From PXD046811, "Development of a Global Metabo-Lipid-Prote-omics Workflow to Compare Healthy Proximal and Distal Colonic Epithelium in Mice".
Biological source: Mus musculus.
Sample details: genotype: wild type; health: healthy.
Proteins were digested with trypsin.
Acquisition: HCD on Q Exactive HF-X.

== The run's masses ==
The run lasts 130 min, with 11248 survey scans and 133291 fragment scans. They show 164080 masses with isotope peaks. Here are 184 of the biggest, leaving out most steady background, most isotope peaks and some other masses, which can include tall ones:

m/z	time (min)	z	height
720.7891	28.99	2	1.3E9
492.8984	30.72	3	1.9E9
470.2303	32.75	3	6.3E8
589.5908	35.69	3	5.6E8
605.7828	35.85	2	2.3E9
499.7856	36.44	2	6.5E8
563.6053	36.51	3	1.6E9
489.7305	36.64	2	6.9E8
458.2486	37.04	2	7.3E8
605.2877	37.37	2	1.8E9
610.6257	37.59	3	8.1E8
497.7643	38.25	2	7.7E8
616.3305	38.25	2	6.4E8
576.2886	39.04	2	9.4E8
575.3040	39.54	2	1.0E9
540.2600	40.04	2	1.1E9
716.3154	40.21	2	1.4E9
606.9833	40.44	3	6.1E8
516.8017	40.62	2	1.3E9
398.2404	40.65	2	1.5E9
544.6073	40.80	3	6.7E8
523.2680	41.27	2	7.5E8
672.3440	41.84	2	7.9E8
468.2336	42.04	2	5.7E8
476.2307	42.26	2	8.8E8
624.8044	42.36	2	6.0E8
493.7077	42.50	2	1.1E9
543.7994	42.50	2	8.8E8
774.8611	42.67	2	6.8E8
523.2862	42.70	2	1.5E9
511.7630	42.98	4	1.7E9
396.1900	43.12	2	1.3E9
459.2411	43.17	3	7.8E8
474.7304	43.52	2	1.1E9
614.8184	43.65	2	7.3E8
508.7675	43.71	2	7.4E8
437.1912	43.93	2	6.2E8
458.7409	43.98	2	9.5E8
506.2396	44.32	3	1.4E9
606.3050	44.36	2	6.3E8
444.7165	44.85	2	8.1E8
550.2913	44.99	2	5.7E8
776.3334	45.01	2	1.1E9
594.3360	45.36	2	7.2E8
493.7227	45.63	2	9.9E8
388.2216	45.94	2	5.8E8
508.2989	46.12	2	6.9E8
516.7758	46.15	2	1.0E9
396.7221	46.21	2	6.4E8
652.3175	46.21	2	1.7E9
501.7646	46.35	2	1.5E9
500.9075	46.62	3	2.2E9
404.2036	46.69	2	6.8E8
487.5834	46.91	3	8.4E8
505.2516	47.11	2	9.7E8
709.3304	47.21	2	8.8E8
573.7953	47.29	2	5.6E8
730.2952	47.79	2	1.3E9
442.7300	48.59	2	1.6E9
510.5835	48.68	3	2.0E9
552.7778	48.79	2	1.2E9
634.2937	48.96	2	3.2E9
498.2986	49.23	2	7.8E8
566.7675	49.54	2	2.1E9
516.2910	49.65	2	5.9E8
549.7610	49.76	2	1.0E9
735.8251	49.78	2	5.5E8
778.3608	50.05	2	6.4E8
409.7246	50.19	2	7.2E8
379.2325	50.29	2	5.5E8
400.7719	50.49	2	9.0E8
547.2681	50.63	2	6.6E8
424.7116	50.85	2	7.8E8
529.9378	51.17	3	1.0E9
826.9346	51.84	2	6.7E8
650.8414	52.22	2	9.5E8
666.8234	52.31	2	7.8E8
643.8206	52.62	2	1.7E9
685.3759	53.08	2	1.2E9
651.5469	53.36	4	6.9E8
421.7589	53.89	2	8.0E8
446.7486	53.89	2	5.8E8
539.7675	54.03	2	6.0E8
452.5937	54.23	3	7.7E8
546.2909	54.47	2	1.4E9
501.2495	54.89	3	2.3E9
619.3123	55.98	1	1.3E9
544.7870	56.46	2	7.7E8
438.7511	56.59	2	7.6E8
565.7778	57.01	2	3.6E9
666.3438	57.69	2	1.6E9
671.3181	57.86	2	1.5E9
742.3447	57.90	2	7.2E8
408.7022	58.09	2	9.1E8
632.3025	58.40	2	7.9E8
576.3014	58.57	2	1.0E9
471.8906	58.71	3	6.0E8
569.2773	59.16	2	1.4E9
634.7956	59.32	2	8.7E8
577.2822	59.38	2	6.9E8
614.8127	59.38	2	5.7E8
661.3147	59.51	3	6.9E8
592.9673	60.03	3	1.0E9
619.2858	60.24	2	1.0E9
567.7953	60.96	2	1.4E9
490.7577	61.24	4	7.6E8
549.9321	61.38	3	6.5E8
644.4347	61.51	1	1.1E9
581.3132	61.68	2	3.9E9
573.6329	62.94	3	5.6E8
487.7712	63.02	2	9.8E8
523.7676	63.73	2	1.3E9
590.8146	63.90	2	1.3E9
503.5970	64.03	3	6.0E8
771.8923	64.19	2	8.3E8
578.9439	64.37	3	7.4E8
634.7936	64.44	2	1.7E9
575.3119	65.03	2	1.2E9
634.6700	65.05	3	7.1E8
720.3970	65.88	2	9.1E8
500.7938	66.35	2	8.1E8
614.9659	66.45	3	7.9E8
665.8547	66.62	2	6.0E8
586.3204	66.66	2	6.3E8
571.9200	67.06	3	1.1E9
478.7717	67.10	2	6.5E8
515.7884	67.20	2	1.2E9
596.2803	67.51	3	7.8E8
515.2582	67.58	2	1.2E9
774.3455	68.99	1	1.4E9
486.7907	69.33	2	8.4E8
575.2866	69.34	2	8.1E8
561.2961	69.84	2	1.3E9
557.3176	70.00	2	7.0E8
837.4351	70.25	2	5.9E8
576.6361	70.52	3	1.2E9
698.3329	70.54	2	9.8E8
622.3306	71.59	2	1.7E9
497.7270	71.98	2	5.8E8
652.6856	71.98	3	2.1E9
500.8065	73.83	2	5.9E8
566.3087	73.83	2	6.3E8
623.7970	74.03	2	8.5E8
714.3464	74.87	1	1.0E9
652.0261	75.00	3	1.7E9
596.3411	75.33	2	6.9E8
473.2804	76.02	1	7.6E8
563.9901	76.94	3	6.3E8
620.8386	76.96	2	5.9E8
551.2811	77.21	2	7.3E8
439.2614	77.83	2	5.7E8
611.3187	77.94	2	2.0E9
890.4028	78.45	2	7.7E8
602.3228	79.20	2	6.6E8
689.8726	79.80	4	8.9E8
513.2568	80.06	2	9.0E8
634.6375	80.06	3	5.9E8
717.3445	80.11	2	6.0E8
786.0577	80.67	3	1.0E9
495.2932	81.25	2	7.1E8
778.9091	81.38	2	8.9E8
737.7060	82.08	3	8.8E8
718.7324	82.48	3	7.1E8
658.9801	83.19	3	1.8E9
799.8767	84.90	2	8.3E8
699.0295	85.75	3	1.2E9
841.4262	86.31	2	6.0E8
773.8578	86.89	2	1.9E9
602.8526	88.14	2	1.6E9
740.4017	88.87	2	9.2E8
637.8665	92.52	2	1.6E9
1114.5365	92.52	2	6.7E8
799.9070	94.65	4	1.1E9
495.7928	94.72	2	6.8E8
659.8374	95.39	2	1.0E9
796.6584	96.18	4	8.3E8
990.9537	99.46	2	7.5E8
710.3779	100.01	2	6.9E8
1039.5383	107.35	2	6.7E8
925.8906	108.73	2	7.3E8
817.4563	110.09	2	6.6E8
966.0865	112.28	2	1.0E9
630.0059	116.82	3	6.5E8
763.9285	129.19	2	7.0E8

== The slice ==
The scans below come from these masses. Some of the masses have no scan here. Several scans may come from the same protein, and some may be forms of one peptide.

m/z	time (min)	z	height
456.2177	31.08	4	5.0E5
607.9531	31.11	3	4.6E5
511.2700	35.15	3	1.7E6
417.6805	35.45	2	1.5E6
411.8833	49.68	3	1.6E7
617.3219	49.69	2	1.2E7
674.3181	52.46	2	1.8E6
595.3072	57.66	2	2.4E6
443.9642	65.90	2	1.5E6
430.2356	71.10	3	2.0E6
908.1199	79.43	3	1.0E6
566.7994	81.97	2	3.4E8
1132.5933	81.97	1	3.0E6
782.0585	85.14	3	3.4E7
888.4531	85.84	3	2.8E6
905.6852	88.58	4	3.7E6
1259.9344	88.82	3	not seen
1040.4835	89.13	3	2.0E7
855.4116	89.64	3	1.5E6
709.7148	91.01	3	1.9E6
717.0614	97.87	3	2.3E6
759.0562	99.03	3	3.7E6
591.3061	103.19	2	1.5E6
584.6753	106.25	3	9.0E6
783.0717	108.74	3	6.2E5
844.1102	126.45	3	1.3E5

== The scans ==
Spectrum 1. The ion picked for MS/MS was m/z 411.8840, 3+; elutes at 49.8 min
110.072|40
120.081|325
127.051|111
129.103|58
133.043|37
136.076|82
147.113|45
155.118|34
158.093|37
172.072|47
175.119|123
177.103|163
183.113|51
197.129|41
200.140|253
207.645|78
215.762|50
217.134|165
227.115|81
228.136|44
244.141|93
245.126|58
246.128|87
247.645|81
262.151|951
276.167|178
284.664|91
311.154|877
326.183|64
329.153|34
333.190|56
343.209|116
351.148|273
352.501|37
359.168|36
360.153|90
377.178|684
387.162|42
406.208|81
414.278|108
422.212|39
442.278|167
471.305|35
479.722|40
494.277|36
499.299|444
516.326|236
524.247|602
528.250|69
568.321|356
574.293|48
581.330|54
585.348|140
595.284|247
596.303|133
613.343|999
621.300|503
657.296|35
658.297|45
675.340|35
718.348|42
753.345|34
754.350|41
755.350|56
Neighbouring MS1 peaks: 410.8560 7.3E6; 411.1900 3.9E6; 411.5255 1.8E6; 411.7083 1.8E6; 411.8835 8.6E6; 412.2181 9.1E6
Proposed sequence: SRVVGNPFDSR - 99%
Peak identities: 175.119: y1, 262.151: y2, 377.178: y3, 524.247: y4, 621.300: y5, 311.154: y5++, 244.141: b2, 343.209: b3, 442.278: b4, 499.299: b5, 613.343: b6, 158.093: y1-NH3, 245.126: y2-NH3, 359.168: y3-H2O, 360.153: y3-NH3, 227.115: b2-NH3, 326.183: b3-NH3, 471.305: a5, 585.348: a6, 406.208: prec-NH3+++, 172.072: int. GN, 120.081: imm. F

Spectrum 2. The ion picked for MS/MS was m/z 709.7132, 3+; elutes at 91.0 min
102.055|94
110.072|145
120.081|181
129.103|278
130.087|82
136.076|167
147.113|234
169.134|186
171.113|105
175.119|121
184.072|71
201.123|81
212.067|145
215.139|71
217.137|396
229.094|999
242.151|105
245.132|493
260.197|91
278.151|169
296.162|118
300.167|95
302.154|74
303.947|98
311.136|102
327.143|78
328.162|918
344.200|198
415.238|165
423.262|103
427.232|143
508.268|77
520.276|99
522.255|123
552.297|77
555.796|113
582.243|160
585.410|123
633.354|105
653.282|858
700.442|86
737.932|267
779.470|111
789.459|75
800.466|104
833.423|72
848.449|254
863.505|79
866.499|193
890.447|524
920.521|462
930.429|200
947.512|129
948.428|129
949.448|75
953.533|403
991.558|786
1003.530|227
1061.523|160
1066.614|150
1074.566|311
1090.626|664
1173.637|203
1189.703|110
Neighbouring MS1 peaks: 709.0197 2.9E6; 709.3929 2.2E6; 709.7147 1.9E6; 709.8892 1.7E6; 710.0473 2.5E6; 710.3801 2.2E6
Proposed sequence: HC[Carbamidomethyl]GNIAPPTIISSGSVLYIK - 99%
Peak identities: 147.113: y1, 260.197: y2, 423.262: y3, 779.470: y7, 866.499: y8, 953.533: y9, 1066.614: y10, 737.932: y14++, 582.243: b5, 653.282: b6, 327.143: b6++, 948.428: b9, 1061.523: b10, 129.103: y1-H2O, 130.087: y1-NH3, 930.429: b9-H2O, 522.255: b10-H2O++, 278.151: int. PPT-H2O, 296.162: int. PPT, 110.072: imm. H, 136.076: imm. Y
Apparently also in the isolation window: NNVVAGYDIALLR, charge 2, m/z 709.40; its peaks: 175.119: y1, 229.094: b2, 328.162: b3, 427.232: b4, 585.410: y5, 863.505: y7, 920.521: y8, 991.558: y9, 1090.626: y10, 1189.703: y11

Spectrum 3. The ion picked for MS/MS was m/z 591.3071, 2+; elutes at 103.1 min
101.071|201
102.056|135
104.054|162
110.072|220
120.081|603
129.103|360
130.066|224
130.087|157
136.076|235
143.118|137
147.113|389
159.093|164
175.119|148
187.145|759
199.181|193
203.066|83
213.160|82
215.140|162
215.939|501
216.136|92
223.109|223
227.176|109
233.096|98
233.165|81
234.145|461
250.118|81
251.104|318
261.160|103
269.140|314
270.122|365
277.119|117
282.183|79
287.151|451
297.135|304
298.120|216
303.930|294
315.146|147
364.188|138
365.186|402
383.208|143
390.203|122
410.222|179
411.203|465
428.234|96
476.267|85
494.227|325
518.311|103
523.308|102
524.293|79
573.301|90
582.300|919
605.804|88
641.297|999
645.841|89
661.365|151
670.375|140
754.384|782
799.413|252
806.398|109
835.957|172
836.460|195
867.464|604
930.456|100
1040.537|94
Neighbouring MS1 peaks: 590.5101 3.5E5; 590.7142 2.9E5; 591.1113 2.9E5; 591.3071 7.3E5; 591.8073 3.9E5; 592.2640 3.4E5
Proposed sequence: QWLLFEMSK - 99%
Peak identities: 147.113: y1, 234.145: y2, 365.186: y3, 494.227: y4, 641.297: y5, 754.384: y6, 867.464: y7, 315.146: b2, 428.234: b3, 129.103: y1-H2O, 130.087: y1-NH3, 216.136: y2-H2O, 297.135: b2-H2O, 298.120: b2-NH3, 410.222: b3-H2O, 411.203: b3-NH3, 523.308: b4-H2O, 524.293: b4-NH3, 670.375: b5-H2O, 799.413: b6-H2O, 930.456: b7-H2O, 101.071: a1, 287.151: a2, 582.300: prec-H2O++, 199.181: int. LL-CO, 227.176: int. LL, 233.165: int. LF-CO, 261.160: int. LF, 277.119: int. FE, 390.203: int. LFE, 102.056: imm. E, 104.054: imm. M, 120.081: imm. F, 159.093: imm. W

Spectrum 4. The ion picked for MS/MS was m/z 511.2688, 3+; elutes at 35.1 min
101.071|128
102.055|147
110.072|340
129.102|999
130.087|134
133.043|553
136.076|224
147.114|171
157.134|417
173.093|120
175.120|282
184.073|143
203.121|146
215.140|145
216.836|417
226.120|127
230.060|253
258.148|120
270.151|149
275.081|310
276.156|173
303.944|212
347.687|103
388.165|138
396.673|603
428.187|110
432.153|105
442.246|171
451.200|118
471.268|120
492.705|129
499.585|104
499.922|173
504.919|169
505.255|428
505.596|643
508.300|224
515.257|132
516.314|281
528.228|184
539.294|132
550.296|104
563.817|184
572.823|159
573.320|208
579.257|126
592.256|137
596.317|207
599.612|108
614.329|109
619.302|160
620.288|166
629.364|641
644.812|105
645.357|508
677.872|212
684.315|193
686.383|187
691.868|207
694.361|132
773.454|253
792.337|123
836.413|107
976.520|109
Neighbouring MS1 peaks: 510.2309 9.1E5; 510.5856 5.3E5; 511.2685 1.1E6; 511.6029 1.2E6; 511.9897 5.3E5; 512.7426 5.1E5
Proposed sequence: C[Carbamidomethyl]NLENKKEEVLR - 99%
Peak identities: 175.120: y1, 516.314: y4, 645.357: y5, 773.454: y6, 508.300: y8++, 572.823: y9++, 629.364: y10++, 686.383: y11++, 275.081: b2, 388.165: b3, 563.817: y9-H2O++, 677.872: y11-NH3++, 133.043: a1, 505.596: prec-NH3+++, 102.055: imm. E, 573.320: y9++ isotope

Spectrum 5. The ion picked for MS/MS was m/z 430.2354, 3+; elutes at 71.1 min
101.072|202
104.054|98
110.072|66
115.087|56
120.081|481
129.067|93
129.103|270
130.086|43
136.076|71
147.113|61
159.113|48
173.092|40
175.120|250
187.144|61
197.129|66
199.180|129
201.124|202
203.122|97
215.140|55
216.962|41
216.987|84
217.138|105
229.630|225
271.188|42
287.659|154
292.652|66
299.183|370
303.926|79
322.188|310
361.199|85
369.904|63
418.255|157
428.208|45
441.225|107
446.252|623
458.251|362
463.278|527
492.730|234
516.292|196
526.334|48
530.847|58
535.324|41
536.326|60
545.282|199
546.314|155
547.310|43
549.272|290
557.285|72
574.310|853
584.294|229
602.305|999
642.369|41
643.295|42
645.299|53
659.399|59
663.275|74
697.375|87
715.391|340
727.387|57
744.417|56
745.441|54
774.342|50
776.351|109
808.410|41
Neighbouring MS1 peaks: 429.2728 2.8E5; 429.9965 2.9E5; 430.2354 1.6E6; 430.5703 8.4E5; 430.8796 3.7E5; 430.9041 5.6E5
Proposed sequence: RAAFQLGSPWR - 99%
Peak identities: 175.120: y1, 361.199: y2, 458.251: y3, 229.630: y3++, 545.282: y4, 602.305: y5, 715.391: y6, 299.183: b3, 446.252: b4, 574.310: b5, 287.659: b5++, 744.417: b7, 441.225: y3-NH3, 584.294: y5-H2O, 292.652: y5-H2O++, 697.375: y6-H2O, 557.285: b5-NH3, 727.387: b7-NH3, 271.188: a3, 418.255: a4, 546.314: a5, 101.072: imm. Q, 120.081: imm. F

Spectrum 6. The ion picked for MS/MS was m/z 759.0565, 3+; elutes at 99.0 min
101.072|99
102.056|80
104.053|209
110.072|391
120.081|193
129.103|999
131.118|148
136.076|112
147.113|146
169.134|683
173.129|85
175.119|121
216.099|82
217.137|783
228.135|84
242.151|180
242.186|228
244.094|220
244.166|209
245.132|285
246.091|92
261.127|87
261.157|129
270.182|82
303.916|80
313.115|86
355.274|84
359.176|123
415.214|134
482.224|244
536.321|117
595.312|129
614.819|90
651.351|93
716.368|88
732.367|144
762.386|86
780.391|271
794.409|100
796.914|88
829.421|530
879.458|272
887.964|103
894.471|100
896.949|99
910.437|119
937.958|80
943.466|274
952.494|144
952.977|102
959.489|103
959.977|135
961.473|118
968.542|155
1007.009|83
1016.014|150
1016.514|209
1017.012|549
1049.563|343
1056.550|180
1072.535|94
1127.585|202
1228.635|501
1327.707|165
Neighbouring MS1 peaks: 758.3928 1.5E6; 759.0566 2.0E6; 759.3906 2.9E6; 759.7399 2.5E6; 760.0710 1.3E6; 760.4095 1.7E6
Proposed sequence: LMNESLM[Oxidation]LVTALNPHIGYDK - 99%
Peak identities: 147.113: y1, 482.224: y4, 595.312: y5, 732.367: y6, 829.421: y7, 415.214: y7++, 943.466: y8, 1056.550: y9, 1127.585: y10, 1228.635: y11, 614.819: y11++, 1327.707: y12, 794.409: y14++, 894.471: y16++, 1016.014: y18++, 245.132: b2, 359.176: b3, 129.103: y1-H2O, 1007.009: y18-H2O++, 1072.535: y19-H2O++, 217.137: a2, 216.099: int. NE-CO, 228.135: int. LN, 244.094: int. NE, 246.091: int. MN, 261.127: int. LM[Oxidation], 102.056: imm. E, 104.053: imm. M, 110.072: imm. H, 136.076: imm. Y, 1016.514: y18++ isotope

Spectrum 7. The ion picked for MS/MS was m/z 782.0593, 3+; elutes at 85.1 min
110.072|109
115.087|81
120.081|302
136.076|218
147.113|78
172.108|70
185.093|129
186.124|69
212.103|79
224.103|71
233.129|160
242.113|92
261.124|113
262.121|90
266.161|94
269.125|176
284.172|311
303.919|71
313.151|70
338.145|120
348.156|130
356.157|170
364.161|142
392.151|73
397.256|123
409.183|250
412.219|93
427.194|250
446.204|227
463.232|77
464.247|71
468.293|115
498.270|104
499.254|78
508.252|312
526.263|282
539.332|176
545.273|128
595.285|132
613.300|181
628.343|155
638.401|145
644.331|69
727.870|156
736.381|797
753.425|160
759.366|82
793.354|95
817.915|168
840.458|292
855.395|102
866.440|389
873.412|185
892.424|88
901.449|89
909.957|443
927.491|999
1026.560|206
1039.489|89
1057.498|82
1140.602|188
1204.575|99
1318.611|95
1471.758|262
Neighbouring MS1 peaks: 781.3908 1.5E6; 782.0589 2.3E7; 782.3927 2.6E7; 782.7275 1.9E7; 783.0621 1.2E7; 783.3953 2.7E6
Proposed sequence: GGPGSAVSPYPSFNVSSDVAALHK - 99%
Peak identities: 147.113: y1, 284.172: y2, 397.256: y3, 468.293: y4, 539.332: y5, 638.401: y6, 753.425: y7, 840.458: y8, 927.491: y9, 464.247: y9++, 1026.560: y10, 1140.602: y11, 1471.758: y14, 736.381: y14++, 817.915: y15++, 866.440: y16++, 909.957: y17++, 212.103: b3, 269.125: b4, 356.157: b5, 427.194: b6, 526.263: b7, 613.300: b8, 873.412: b10, 1057.498: b12, 1204.575: b13, 1318.611: b14, 266.161: y2-H2O, 412.219: y8-NH3++, 727.870: y14-NH3++, 901.449: y17-NH3++, 338.145: b5-H2O, 409.183: b6-H2O, 508.252: b7-H2O, 595.285: b8-H2O, 855.395: b10-H2O, 1039.489: b12-H2O, 498.270: a7, 185.093: int. SP, 224.103: int. PGS-H2O, 233.129: int. PY-CO, 242.113: int. PGS, 261.124: int. PY, 262.121: int. FN, 313.151: int. PGSA, 348.156: int. SPY, 446.204: int. PSFN, 499.254: int. PGSAVS, 545.273: int. PSFNV, 110.072: imm. H, 120.081: imm. F, 136.076: imm. Y

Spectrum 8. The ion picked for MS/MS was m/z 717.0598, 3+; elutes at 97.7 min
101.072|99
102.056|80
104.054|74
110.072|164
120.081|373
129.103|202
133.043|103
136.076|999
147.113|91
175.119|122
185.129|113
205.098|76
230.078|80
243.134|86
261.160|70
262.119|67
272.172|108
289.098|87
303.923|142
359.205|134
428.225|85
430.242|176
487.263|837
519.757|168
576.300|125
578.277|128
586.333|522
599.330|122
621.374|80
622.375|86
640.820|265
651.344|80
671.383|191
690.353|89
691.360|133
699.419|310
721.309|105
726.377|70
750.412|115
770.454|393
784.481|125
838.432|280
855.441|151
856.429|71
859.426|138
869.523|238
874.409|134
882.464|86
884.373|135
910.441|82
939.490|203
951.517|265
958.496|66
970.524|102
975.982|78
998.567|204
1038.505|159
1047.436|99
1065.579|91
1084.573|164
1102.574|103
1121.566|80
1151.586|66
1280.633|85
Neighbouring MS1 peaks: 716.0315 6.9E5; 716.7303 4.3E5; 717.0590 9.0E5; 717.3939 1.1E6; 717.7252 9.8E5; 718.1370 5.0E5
Proposed sequence: LLHTADVC[Carbamidomethyl]QLEVALVGASPR - 90%
Peak identities: 175.119: y1, 272.172: y2, 359.205: y3, 430.242: y4, 487.263: y5, 586.333: y6, 699.419: y7, 770.454: y8, 869.523: y9, 998.567: y10, 651.344: b6, 750.412: b7, 910.441: b8, 1038.505: b9, 519.757: b9++, 1151.586: b10, 576.300: b10++, 1280.633: b11, 640.820: b11++, 690.353: b12++, 939.490: b18++, 185.129: int. AL, 243.134: int. LE, 289.098: int. C[Carbamidomethyl]Q, 101.072: imm. Q, 102.056: imm. E, 110.072: imm. H, 133.043: imm. C(cam)

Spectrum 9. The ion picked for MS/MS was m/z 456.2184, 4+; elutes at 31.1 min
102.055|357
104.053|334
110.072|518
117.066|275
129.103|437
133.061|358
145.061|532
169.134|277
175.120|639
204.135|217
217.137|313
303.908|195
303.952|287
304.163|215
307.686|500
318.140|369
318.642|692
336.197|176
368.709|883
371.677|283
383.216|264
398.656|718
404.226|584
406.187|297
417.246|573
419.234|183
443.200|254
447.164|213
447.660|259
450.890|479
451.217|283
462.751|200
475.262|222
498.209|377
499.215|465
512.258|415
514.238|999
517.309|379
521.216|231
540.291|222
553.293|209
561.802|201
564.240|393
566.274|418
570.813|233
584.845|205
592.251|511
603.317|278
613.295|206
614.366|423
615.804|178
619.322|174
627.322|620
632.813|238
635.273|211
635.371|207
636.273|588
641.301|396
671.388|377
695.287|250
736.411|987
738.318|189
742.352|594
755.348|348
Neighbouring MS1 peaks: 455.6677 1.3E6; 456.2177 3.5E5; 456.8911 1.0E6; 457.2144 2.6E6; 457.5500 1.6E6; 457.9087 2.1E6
Proposed sequence: KYRPPQGC[Carbamidomethyl]SGVADC[Carbamidomethyl]AR - 90%
Peak identities: 175.120: y1, 406.187: y3, 521.216: y4, 592.251: y5, 498.209: y9++, 566.274: b10++, 615.804: b11++

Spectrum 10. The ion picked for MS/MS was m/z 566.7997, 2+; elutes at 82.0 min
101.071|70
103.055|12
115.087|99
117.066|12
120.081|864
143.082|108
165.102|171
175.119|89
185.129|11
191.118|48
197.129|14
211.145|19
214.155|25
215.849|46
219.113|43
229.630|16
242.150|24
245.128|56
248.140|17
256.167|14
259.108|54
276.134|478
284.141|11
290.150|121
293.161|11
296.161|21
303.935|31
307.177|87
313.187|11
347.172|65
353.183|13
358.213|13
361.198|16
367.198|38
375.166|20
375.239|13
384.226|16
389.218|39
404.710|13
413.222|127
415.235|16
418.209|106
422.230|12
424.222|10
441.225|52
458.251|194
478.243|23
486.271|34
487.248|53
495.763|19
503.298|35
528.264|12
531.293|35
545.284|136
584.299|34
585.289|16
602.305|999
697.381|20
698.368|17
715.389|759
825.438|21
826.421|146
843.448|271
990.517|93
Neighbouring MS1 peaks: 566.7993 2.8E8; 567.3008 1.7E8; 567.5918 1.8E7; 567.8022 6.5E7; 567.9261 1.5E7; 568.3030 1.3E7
Against scan 5, the neutral mass is about 156.10 Da lighter. The peaks in common include that scan's y1, y2, y3, y4, y5 and y6. Moved by the same mass: that scan's b3 to 143.082 (b2 here), b4 to 290.150 (b3 here), b5 to 418.209 (b4 here).
Proposed sequence: AAFQLGSPWR - 99%
Peak identities: 175.119: y1, 361.198: y2, 458.251: y3, 545.284: y4, 602.305: y5, 715.389: y6, 843.448: y7, 422.230: y7++, 990.517: y8, 495.763: y8++, 143.082: b2, 290.150: b3, 418.209: b4, 531.293: b5, 441.225: y3-NH3, 584.299: y5-H2O, 697.381: y6-H2O, 698.368: y6-NH3, 825.438: y7-H2O, 826.421: y7-NH3, 413.222: y7-H2O++, 487.248: y8-NH3++, 115.087: a2, 503.298: a5, 191.118: int. AF-CO, 214.155: int. QL-CO, 219.113: int. AF, 242.150: int. QL, 248.140: int. FQ-CO, 276.134: int. FQ, 284.141: int. PW, 347.172: int. AFQ, 389.218: int. FQL, 101.071: imm. Q, 120.081: imm. F

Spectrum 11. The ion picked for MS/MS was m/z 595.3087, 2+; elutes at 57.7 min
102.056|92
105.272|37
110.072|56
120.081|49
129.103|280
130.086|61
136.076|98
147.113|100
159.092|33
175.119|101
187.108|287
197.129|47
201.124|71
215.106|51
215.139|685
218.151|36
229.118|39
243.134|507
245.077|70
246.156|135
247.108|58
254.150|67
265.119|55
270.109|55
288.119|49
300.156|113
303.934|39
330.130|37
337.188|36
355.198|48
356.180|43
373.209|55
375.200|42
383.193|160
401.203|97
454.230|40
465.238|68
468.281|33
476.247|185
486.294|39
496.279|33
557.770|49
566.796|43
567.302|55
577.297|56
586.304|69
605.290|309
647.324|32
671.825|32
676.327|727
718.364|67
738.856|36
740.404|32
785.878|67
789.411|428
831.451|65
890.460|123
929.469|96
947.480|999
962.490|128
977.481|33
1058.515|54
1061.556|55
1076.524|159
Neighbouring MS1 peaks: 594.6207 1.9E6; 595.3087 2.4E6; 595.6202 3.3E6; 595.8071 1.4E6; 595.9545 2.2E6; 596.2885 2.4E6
Proposed sequence: LEESQLANSAK - 90%
Peak identities: 147.113: y1, 218.151: y2, 947.480: y9, 1076.524: y10, 243.134: b2, 129.103: y1-H2O, 130.086: y1-NH3, 201.124: y2-NH3, 929.469: y9-H2O, 465.238: y9-H2O++, 1058.515: y10-H2O, 215.139: a2, 586.304: prec-H2O++, 102.056: imm. E
Apparently also in the isolation window: KVMLASWAQR, charge 2, m/z 595.33; its peaks: 175.119: y1, 647.324: y5, 718.364: y6, 831.451: y7, 962.490: y8, 1061.556: y9

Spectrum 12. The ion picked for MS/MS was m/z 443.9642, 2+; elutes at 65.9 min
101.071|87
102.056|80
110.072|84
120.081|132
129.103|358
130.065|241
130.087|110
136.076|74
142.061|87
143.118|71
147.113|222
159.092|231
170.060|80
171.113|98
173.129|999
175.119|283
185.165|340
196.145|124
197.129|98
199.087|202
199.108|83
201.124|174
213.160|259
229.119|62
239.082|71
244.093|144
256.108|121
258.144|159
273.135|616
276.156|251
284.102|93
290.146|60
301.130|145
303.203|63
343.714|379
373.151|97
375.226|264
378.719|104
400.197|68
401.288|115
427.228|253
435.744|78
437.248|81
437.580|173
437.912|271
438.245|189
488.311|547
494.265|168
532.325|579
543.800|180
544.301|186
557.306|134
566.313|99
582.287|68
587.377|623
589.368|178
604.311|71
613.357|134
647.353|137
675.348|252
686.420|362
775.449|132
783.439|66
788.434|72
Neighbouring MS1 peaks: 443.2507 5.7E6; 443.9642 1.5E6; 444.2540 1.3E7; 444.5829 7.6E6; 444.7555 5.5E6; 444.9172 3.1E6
Proposed sequence: no peptide assigned

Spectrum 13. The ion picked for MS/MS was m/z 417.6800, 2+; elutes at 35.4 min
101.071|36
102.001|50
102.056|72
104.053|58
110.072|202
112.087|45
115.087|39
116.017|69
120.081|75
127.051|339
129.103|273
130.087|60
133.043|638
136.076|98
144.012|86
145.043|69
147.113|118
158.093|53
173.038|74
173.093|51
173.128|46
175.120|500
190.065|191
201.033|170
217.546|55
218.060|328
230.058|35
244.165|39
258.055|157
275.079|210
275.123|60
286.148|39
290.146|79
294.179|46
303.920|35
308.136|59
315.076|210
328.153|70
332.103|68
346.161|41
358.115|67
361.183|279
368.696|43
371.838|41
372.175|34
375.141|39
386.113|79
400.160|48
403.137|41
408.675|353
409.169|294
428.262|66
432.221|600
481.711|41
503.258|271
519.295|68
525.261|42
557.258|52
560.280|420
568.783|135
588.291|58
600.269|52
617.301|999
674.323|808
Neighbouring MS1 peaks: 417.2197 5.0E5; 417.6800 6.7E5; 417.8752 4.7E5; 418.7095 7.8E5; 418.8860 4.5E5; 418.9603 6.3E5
Proposed sequence: C[Carbamidomethyl]GGGAAADR - 99%
Peak identities: 175.120: y1, 290.146: y2, 361.183: y3, 432.221: y4, 503.258: y5, 560.280: y6, 617.301: y7, 674.323: y8, 218.060: b2, 275.079: b3, 332.103: b4, 403.137: b5, 158.093: y1-NH3, 600.269: y7-NH3, 133.043: a1, 190.065: a2, 408.675: prec-H2O++, 409.169: prec-NH3++, 112.087: imm. R-NH3

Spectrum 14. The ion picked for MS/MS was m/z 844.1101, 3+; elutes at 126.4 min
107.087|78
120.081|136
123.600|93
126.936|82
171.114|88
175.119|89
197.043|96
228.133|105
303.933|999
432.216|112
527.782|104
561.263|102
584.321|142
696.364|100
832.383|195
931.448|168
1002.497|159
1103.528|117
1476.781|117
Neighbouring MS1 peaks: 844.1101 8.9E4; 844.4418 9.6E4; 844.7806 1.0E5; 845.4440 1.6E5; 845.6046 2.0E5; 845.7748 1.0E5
Proposed sequence: NLDKDVLQQLFLTAVAEAEEQR - 90%
Peak identities: 175.119: y1, 432.216: y3, 561.263: y4, 832.383: y7, 931.448: y8, 1002.497: y9, 1103.528: y10, 1476.781: y13, 228.133: b2, 527.782: b9++, 584.321: b10++, 171.114: int. AV, 120.081: imm. F

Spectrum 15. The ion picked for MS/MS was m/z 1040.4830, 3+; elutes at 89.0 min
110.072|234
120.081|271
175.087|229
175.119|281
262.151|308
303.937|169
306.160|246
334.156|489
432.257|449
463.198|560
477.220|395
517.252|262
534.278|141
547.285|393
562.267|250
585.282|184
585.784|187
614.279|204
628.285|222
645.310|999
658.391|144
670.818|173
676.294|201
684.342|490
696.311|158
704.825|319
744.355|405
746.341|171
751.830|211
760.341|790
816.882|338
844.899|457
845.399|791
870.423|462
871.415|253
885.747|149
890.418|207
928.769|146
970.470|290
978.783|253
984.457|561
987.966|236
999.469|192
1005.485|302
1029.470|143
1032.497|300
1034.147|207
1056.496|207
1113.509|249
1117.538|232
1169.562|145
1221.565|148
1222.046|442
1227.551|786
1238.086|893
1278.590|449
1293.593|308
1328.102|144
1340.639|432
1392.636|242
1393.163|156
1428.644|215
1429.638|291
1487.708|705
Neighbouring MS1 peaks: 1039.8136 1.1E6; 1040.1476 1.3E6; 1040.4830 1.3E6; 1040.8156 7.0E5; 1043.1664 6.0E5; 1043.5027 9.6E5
Proposed sequence: PAPNHQPEVFC[Carbamidomethyl]NQIFINNEWHDAVSR - 90%
Peak identities: 175.119: y1, 262.151: y2, 432.257: y4, 547.285: y5, 684.342: y6, 870.423: y7, 999.469: y8, 1113.509: y9, 1227.551: y10, 614.279: y10++, 1340.639: y11, 670.818: y11++, 1487.708: y12, 744.355: y12++, 1238.086: y20++, 984.457: y24+++, 517.252: b5, 645.310: b6, 871.415: b8, 970.470: b9, 1117.538: b10, 696.311: b12++, 760.341: b13++, 816.882: b14++, 890.418: b15++, 1293.593: y21-NH3++, 628.285: b6-NH3, 751.830: b13-NH3++, 1278.590: b21-NH3++, 477.220: int. PNHQ, 110.072: imm. H, 120.081: imm. F

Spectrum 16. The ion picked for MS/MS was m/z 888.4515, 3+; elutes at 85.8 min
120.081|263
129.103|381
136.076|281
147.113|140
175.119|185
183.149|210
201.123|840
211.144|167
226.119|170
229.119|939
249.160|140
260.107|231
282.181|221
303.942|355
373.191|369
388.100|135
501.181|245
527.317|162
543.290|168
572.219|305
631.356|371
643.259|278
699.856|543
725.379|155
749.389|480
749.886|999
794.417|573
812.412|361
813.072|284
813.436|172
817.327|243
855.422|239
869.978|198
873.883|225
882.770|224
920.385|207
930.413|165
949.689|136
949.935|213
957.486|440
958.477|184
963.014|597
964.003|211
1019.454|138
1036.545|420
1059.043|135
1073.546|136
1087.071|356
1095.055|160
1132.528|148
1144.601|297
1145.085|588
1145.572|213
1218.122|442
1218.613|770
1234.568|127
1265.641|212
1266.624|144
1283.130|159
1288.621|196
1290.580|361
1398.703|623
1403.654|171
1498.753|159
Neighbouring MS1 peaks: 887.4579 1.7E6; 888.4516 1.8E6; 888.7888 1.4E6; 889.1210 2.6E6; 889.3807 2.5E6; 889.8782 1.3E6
Proposed sequence: VEFDTFGELKVPTDKYYGAQTVR - 99%
Peak identities: 175.119: y1, 631.356: y6, 794.417: y7, 957.486: y8, 543.290: y9++, 1398.703: y12, 699.856: y12++, 749.389: y13++, 813.436: y14++, 869.978: y15++, 963.014: y17++, 1036.545: y18++, 1087.071: y19++, 1218.122: y21++, 812.412: y21+++, 229.119: b2, 1265.641: b11, 201.123: a2, 882.770: prec-NH3+++, 120.081: imm. F, 136.076: imm. Y

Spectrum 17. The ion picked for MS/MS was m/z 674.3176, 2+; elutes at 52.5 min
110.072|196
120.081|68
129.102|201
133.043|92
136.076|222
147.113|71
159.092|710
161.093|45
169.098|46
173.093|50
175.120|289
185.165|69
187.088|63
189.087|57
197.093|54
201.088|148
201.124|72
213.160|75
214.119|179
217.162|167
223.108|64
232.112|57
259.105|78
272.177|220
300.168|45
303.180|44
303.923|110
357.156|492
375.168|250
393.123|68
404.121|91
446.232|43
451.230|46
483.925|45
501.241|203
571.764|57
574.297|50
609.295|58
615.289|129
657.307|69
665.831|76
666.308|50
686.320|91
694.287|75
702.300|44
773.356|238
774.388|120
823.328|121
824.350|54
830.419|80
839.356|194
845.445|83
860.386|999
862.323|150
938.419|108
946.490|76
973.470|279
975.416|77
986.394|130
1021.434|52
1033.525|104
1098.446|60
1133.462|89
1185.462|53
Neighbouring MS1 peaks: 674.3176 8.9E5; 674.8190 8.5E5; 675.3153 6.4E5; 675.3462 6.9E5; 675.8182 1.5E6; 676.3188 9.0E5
Proposed sequence: STWISSANPNDR - 99%
Peak identities: 175.120: y1, 501.241: y4, 615.289: y5, 686.320: y6, 773.356: y7, 860.386: y8, 973.470: y9, 189.087: b2, 375.168: b3, 571.764: y10-NH3++, 357.156: b3-H2O, 161.093: a2, 201.124: int. IS, 272.177: int. WI-CO, 300.168: int. WI, 159.092: imm. W
Apparently also in the isolation window: EALSTATVQAAER, charge 2, m/z 673.85; its peaks: 201.088: b2, 574.297: y5, 845.445: y8, 946.490: y9, 1033.525: y10

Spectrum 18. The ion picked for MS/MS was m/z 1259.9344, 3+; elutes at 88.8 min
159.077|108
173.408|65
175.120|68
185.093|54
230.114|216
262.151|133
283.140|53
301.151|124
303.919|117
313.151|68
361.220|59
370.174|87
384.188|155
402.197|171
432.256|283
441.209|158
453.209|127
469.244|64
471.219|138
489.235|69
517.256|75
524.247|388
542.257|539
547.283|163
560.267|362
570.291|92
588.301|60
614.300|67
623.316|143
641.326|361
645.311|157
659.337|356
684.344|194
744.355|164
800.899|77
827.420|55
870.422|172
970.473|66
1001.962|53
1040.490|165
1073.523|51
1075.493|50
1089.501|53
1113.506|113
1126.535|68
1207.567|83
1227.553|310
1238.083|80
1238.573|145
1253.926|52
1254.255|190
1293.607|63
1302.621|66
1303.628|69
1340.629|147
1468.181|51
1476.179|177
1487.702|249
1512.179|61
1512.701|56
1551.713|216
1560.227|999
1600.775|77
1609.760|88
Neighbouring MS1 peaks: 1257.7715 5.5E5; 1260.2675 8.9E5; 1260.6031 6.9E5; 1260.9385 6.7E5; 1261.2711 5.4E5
Against scan 15, this peptide measures about 658.35 Da heavier. Recurring here: scan 15's y6, y7, y9, y10, y11, y12, y12++ and y20++. Shifted by that mass, divided by the ion's charge: that scan's b13++ to 1089.501 (b21++ here).
Proposed sequence: SAAATSAVPAPNHQPEVFC[Carbamidomethyl]NQIFINNEWHDAVSR - 99%
Peak identities: 175.120: y1, 262.151: y2, 361.220: y3, 432.256: y4, 547.283: y5, 684.344: y6, 870.422: y7, 1113.506: y9, 1227.553: y10, 1340.629: y11, 1487.702: y12, 744.355: y12++, 1600.775: y13, 800.899: y13++, 1001.962: y16++, 1075.493: y17++, 1238.083: y20++, 1476.179: y24++, 1560.227: y26++, 1609.760: y27++, 159.077: b2, 230.114: b3, 301.151: b4, 402.197: b5, 489.235: b6, 560.267: b7, 659.337: b8, 827.420: b10, 588.301: b13++, 1303.628: b14, 1089.501: b21++, 1293.607: y21-NH3++, 1551.713: y26-NH3++, 283.140: b4-H2O, 384.188: b5-H2O, 471.219: b6-H2O, 542.257: b7-H2O, 641.326: b8-H2O, 1512.701: b16-NH3, 1253.926: prec-H2O+++, 1254.255: prec-NH3+++, 517.256: int. PAPNH, 645.311: int. PAPNHQ

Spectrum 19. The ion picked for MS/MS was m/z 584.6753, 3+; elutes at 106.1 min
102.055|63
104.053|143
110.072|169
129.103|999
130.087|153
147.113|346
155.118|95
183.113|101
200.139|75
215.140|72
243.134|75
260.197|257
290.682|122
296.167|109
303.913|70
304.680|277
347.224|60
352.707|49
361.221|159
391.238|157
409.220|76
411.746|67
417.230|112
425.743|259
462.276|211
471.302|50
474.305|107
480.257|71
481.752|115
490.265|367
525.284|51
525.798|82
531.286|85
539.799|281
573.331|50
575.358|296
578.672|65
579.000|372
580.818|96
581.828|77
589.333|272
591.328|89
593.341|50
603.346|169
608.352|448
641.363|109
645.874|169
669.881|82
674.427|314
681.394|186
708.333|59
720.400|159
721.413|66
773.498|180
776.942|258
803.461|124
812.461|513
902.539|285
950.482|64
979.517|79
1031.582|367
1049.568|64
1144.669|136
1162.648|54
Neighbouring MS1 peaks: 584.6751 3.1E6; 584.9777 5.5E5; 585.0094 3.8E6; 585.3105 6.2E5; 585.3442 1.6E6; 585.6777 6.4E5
Proposed sequence: KALTGHLEEVVLAMLK - 99%
Peak identities: 147.113: y1, 260.197: y2, 391.238: y3, 462.276: y4, 575.358: y5, 674.427: y6, 773.498: y7, 902.539: y8, 1031.582: y9, 1144.669: y10, 641.363: y11++, 669.881: y12++, 720.400: y13++, 776.942: y14++, 812.461: y15++, 200.139: b2, 608.352: b6, 304.680: b6++, 361.221: b7++, 425.743: b8++, 979.517: b9, 490.265: b9++, 539.799: b10++, 589.333: b11++, 645.874: b12++, 681.394: b13++, 803.461: b15++, 129.103: y1-H2O, 130.087: y1-NH3, 183.113: b2-NH3, 591.328: b6-NH3, 296.167: b6-NH3++, 352.707: b7-NH3++, 417.230: b8-NH3++, 481.752: b9-NH3++, 531.286: b10-NH3++, 580.818: b11-NH3++, 578.672: prec-H2O+++, 579.000: prec-NH3+++, 215.140: int. LT, 243.134: int. LE, 409.220: int. LTGH, 102.055: imm. E, 104.053: imm. M, 110.072: imm. H

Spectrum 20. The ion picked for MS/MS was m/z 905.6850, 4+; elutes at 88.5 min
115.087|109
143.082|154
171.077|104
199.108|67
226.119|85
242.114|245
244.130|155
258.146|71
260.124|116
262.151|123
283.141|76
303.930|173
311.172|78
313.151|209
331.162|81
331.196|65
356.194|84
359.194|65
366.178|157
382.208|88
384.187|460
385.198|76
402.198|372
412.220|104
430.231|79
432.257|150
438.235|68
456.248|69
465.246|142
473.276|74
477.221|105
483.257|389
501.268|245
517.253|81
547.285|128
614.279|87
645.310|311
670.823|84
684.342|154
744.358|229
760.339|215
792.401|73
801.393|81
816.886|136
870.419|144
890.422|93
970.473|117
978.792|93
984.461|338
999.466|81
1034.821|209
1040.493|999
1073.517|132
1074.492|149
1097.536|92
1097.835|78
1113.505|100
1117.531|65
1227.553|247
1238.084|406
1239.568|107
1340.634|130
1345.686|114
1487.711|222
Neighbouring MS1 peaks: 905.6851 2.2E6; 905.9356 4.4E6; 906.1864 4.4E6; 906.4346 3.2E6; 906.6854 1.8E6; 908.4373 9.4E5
Relative to scan 18, this peptide measures about 158.07 Da lighter. Shared peaks include scan 18's y6, y7, y9, y10, y11, y12, y12++ and y20++. Moved by the same mass: scan 18's b4 to 143.082 (b2 here), b5 to 244.130 (b3 here), b6 to 331.162 (b4 here), b7 to 402.198 (b5 here), b8 to 501.268 (b6 here).
Proposed sequence: AATSAVPAPNHQPEVFC[Carbamidomethyl]NQIFINNEWHDAVSR - 99%
Peak identities: 262.151: y2, 432.257: y4, 547.285: y5, 684.342: y6, 870.419: y7, 999.466: y8, 1113.505: y9, 1227.553: y10, 614.279: y10++, 1340.634: y11, 670.823: y11++, 1487.711: y12, 744.358: y12++, 1238.084: y20++, 984.461: y24+++, 1040.493: y26+++, 1073.517: y27+++, 143.082: b2, 244.130: b3, 331.162: b4, 402.198: b5, 501.268: b6, 226.119: b3-H2O, 313.151: b4-H2O, 384.187: b5-H2O, 483.257: b6-H2O, 115.087: a2, 473.276: a6, 242.114: int. ATS-H2O, 258.146: int. SAV, 260.124: int. ATS, 283.141: int. APN, 356.194: int. NQI, 359.194: int. TSAV, 477.221: int. PNHQ, 517.253: int. PAPNH, 645.310: int. PAPNHQ

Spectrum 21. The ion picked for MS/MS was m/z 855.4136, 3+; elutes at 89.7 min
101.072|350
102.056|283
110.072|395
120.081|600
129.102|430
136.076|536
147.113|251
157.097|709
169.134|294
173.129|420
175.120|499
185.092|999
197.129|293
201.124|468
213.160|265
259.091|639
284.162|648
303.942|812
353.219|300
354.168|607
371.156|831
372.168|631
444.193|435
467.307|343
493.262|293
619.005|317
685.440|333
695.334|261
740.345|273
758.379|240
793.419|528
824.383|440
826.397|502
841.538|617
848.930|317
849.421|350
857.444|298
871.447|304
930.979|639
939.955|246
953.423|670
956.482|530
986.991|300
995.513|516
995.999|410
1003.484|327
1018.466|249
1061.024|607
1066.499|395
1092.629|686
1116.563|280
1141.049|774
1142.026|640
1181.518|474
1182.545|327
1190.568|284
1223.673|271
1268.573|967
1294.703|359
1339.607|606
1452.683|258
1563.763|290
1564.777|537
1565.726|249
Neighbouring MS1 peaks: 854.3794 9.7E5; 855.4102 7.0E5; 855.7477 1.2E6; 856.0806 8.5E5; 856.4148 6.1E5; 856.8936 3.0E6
Proposed sequence: SPVC[Carbamidomethyl]MEFQYQAMGGHGVALQVVR - 99%
Peak identities: 175.120: y1, 685.440: y6, 841.538: y8, 1092.629: y11, 1223.673: y12, 1294.703: y13, 793.419: y15++, 857.444: y16++, 930.979: y17++, 995.513: y18++, 1061.024: y19++, 1141.049: y20++, 1190.568: y21++, 185.092: b2, 284.162: b3, 444.193: b4, 848.930: y16-NH3++, 986.991: y18-NH3++, 157.097: a2, 849.421: prec-H2O+++, 169.134: int. PV-CO, 197.129: int. PV, 101.072: imm. Q, 102.056: imm. E, 110.072: imm. H, 120.081: imm. F, 136.076: imm. Y

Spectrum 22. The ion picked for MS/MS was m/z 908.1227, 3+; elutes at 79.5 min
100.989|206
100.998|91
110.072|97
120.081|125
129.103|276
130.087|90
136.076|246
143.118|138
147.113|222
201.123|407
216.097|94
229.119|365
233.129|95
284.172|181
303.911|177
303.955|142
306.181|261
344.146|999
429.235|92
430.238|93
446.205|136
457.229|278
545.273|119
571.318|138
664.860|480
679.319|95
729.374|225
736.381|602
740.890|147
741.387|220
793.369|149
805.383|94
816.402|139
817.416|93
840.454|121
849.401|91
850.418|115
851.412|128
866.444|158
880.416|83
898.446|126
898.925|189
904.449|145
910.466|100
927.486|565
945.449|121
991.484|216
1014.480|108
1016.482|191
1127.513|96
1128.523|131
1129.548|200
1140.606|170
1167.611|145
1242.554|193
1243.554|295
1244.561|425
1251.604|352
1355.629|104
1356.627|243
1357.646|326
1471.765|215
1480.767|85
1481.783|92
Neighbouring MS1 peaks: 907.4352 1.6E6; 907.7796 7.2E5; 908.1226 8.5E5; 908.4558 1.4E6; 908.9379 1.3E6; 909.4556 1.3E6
Against scan 7, the neutral mass is about 378.19 Da heavier. Recurring here: scan 7's y1, y2, y8, y9, y11, y14, y14++ and y16++. Shifted by that mass: that scan's b6 to 805.383 (b9 here), b7 to 904.449 (b10 here), b8 to 991.484 (b11 here), b10 to 1251.604 (b13 here).
Proposed sequence: SYKGGPGSAVSPYPSFNVSSDVAALHK - 90%
Peak identities: 147.113: y1, 284.172: y2, 840.454: y8, 927.486: y9, 1140.606: y11, 1471.765: y14, 736.381: y14++, 866.444: y16++, 805.383: b9, 904.449: b10, 991.484: b11, 1251.604: b13, 898.446: b18++, 129.103: y1-H2O, 130.087: y1-NH3, 910.466: y9-NH3, 216.097: int. GSA, 446.205: int. PSFN, 545.273: int. PSFNV, 110.072: imm. H, 120.081: imm. F, 136.076: imm. Y

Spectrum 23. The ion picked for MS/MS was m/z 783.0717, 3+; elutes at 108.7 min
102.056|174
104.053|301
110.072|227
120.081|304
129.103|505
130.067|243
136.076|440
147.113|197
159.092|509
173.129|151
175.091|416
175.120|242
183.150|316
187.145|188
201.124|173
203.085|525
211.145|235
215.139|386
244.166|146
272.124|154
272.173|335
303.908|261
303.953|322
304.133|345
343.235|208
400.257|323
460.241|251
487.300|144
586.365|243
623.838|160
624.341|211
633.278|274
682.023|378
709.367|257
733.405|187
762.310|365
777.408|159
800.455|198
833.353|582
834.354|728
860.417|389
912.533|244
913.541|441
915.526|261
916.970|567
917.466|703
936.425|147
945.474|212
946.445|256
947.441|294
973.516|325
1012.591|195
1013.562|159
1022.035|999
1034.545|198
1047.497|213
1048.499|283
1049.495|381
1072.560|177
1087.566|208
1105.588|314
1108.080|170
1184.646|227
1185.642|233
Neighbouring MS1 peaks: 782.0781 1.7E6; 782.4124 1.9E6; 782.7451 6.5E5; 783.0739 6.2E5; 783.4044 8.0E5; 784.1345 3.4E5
Proposed sequence: MATPLLMRPMSMDNMLLGPVK isolated at M+1 - 90%
Peak identities: 147.113: y1, 343.235: y3, 400.257: y4, 916.970: y16++, 973.516: y17++, 1022.035: y18++, 1072.560: y19++, 1108.080: y20++, 203.085: b2, 304.133: b3, 129.103: y1-H2O, 175.091: a2, 104.053: imm. M, 917.466: y16++ isotope

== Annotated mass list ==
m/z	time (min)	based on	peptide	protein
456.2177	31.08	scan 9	KYRPPQGC[Carbamidomethyl]SGVADC[Carbamidomethyl]AR	Pbxip1
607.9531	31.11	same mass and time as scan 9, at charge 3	KYRPPQGC[Carbamidomethyl]SGVADC[Carbamidomethyl]AR	Pbxip1
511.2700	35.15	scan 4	C[Carbamidomethyl]NLENKKEEVLR	Tpr
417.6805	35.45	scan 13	C[Carbamidomethyl]GGGAAADR	Aldh2
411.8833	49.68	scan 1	SRVVGNPFDSR	Aldh2
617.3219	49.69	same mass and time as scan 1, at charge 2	SRVVGNPFDSR	Aldh2
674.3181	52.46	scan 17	STWISSANPNDR	Nrp2
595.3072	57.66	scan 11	LEESQLANSAK	a variant or close relative of Mtm1
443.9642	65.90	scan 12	unlabelled	-
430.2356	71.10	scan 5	RAAFQLGSPWR	Aldh2
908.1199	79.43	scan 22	SYKGGPGSAVSPYPSFNVSSDVAALHK	Anxa1
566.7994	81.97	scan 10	AAFQLGSPWR	Aldh2
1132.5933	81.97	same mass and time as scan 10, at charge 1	AAFQLGSPWR	Aldh2
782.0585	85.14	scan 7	GGPGSAVSPYPSFNVSSDVAALHK	Anxa1
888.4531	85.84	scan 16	VEFDTFGELKVPTDKYYGAQTVR	Fh
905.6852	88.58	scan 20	AATSAVPAPNHQPEVFC[Carbamidomethyl]NQIFINNEWHDAVSR	Aldh2
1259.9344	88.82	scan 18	SAAATSAVPAPNHQPEVFC[Carbamidomethyl]NQIFINNEWHDAVSR	Aldh2
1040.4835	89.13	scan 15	PAPNHQPEVFC[Carbamidomethyl]NQIFINNEWHDAVSR	Aldh2
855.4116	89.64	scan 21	SPVC[Carbamidomethyl]MEFQYQAMGGHGVALQVVR	Nrp2
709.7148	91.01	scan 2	HC[Carbamidomethyl]GNIAPPTIISSGSVLYIK	Nrp2
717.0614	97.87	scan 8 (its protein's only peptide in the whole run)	LLHTADVC[Carbamidomethyl]QLEVALVGASPR	Glmp (rests on one peptide)
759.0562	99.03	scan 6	LMNESLM[Oxidation]LVTALNPHIGYDK	Fh
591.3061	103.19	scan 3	QWLLFEMSK	Cd74
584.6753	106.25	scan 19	KALTGHLEEVVLAMLK	Anxa1
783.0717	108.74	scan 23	MATPLLMRPMSMDNMLLGPVK isolated at M+1	Cd74
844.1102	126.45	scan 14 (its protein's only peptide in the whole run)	NLDKDVLQQLFLTAVAEAEEQR	Zng1 (rests on one peptide)

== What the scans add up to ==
- Scans 1, 5, 10, 13, 15, 18 and 20: 7 peptides of Aldehyde dehydrogenase, mitochondrial (Aldh2, P47738). These scans cover residues 20-53, 86-96, 347-357 and 388-396 of its 519 residues.
- Scans 2, 17 and 21: 3 peptides of Neuropilin-2 (Nrp2, O35375). These scans cover residues 104-123, 667-678 and 712-734 of its 931 residues.
- Scans 3 and 23: 2 peptides of H-2 class II histocompatibility antigen gamma chain (Cd74, P04441). These scans cover residues 92-112 and 169-177 of its 279 residues.
- Scans 6 and 16: 2 peptides of Fumarate hydratase, mitochondrial (Fh, P97807). These scans cover residues 49-71 and 445-464 of its 507 residues.
- Scans 7, 19 and 22: 3 peptides of Annexin A1 (Anxa1, P10107). These scans cover residues 27-53 and 98-113 of its 346 residues.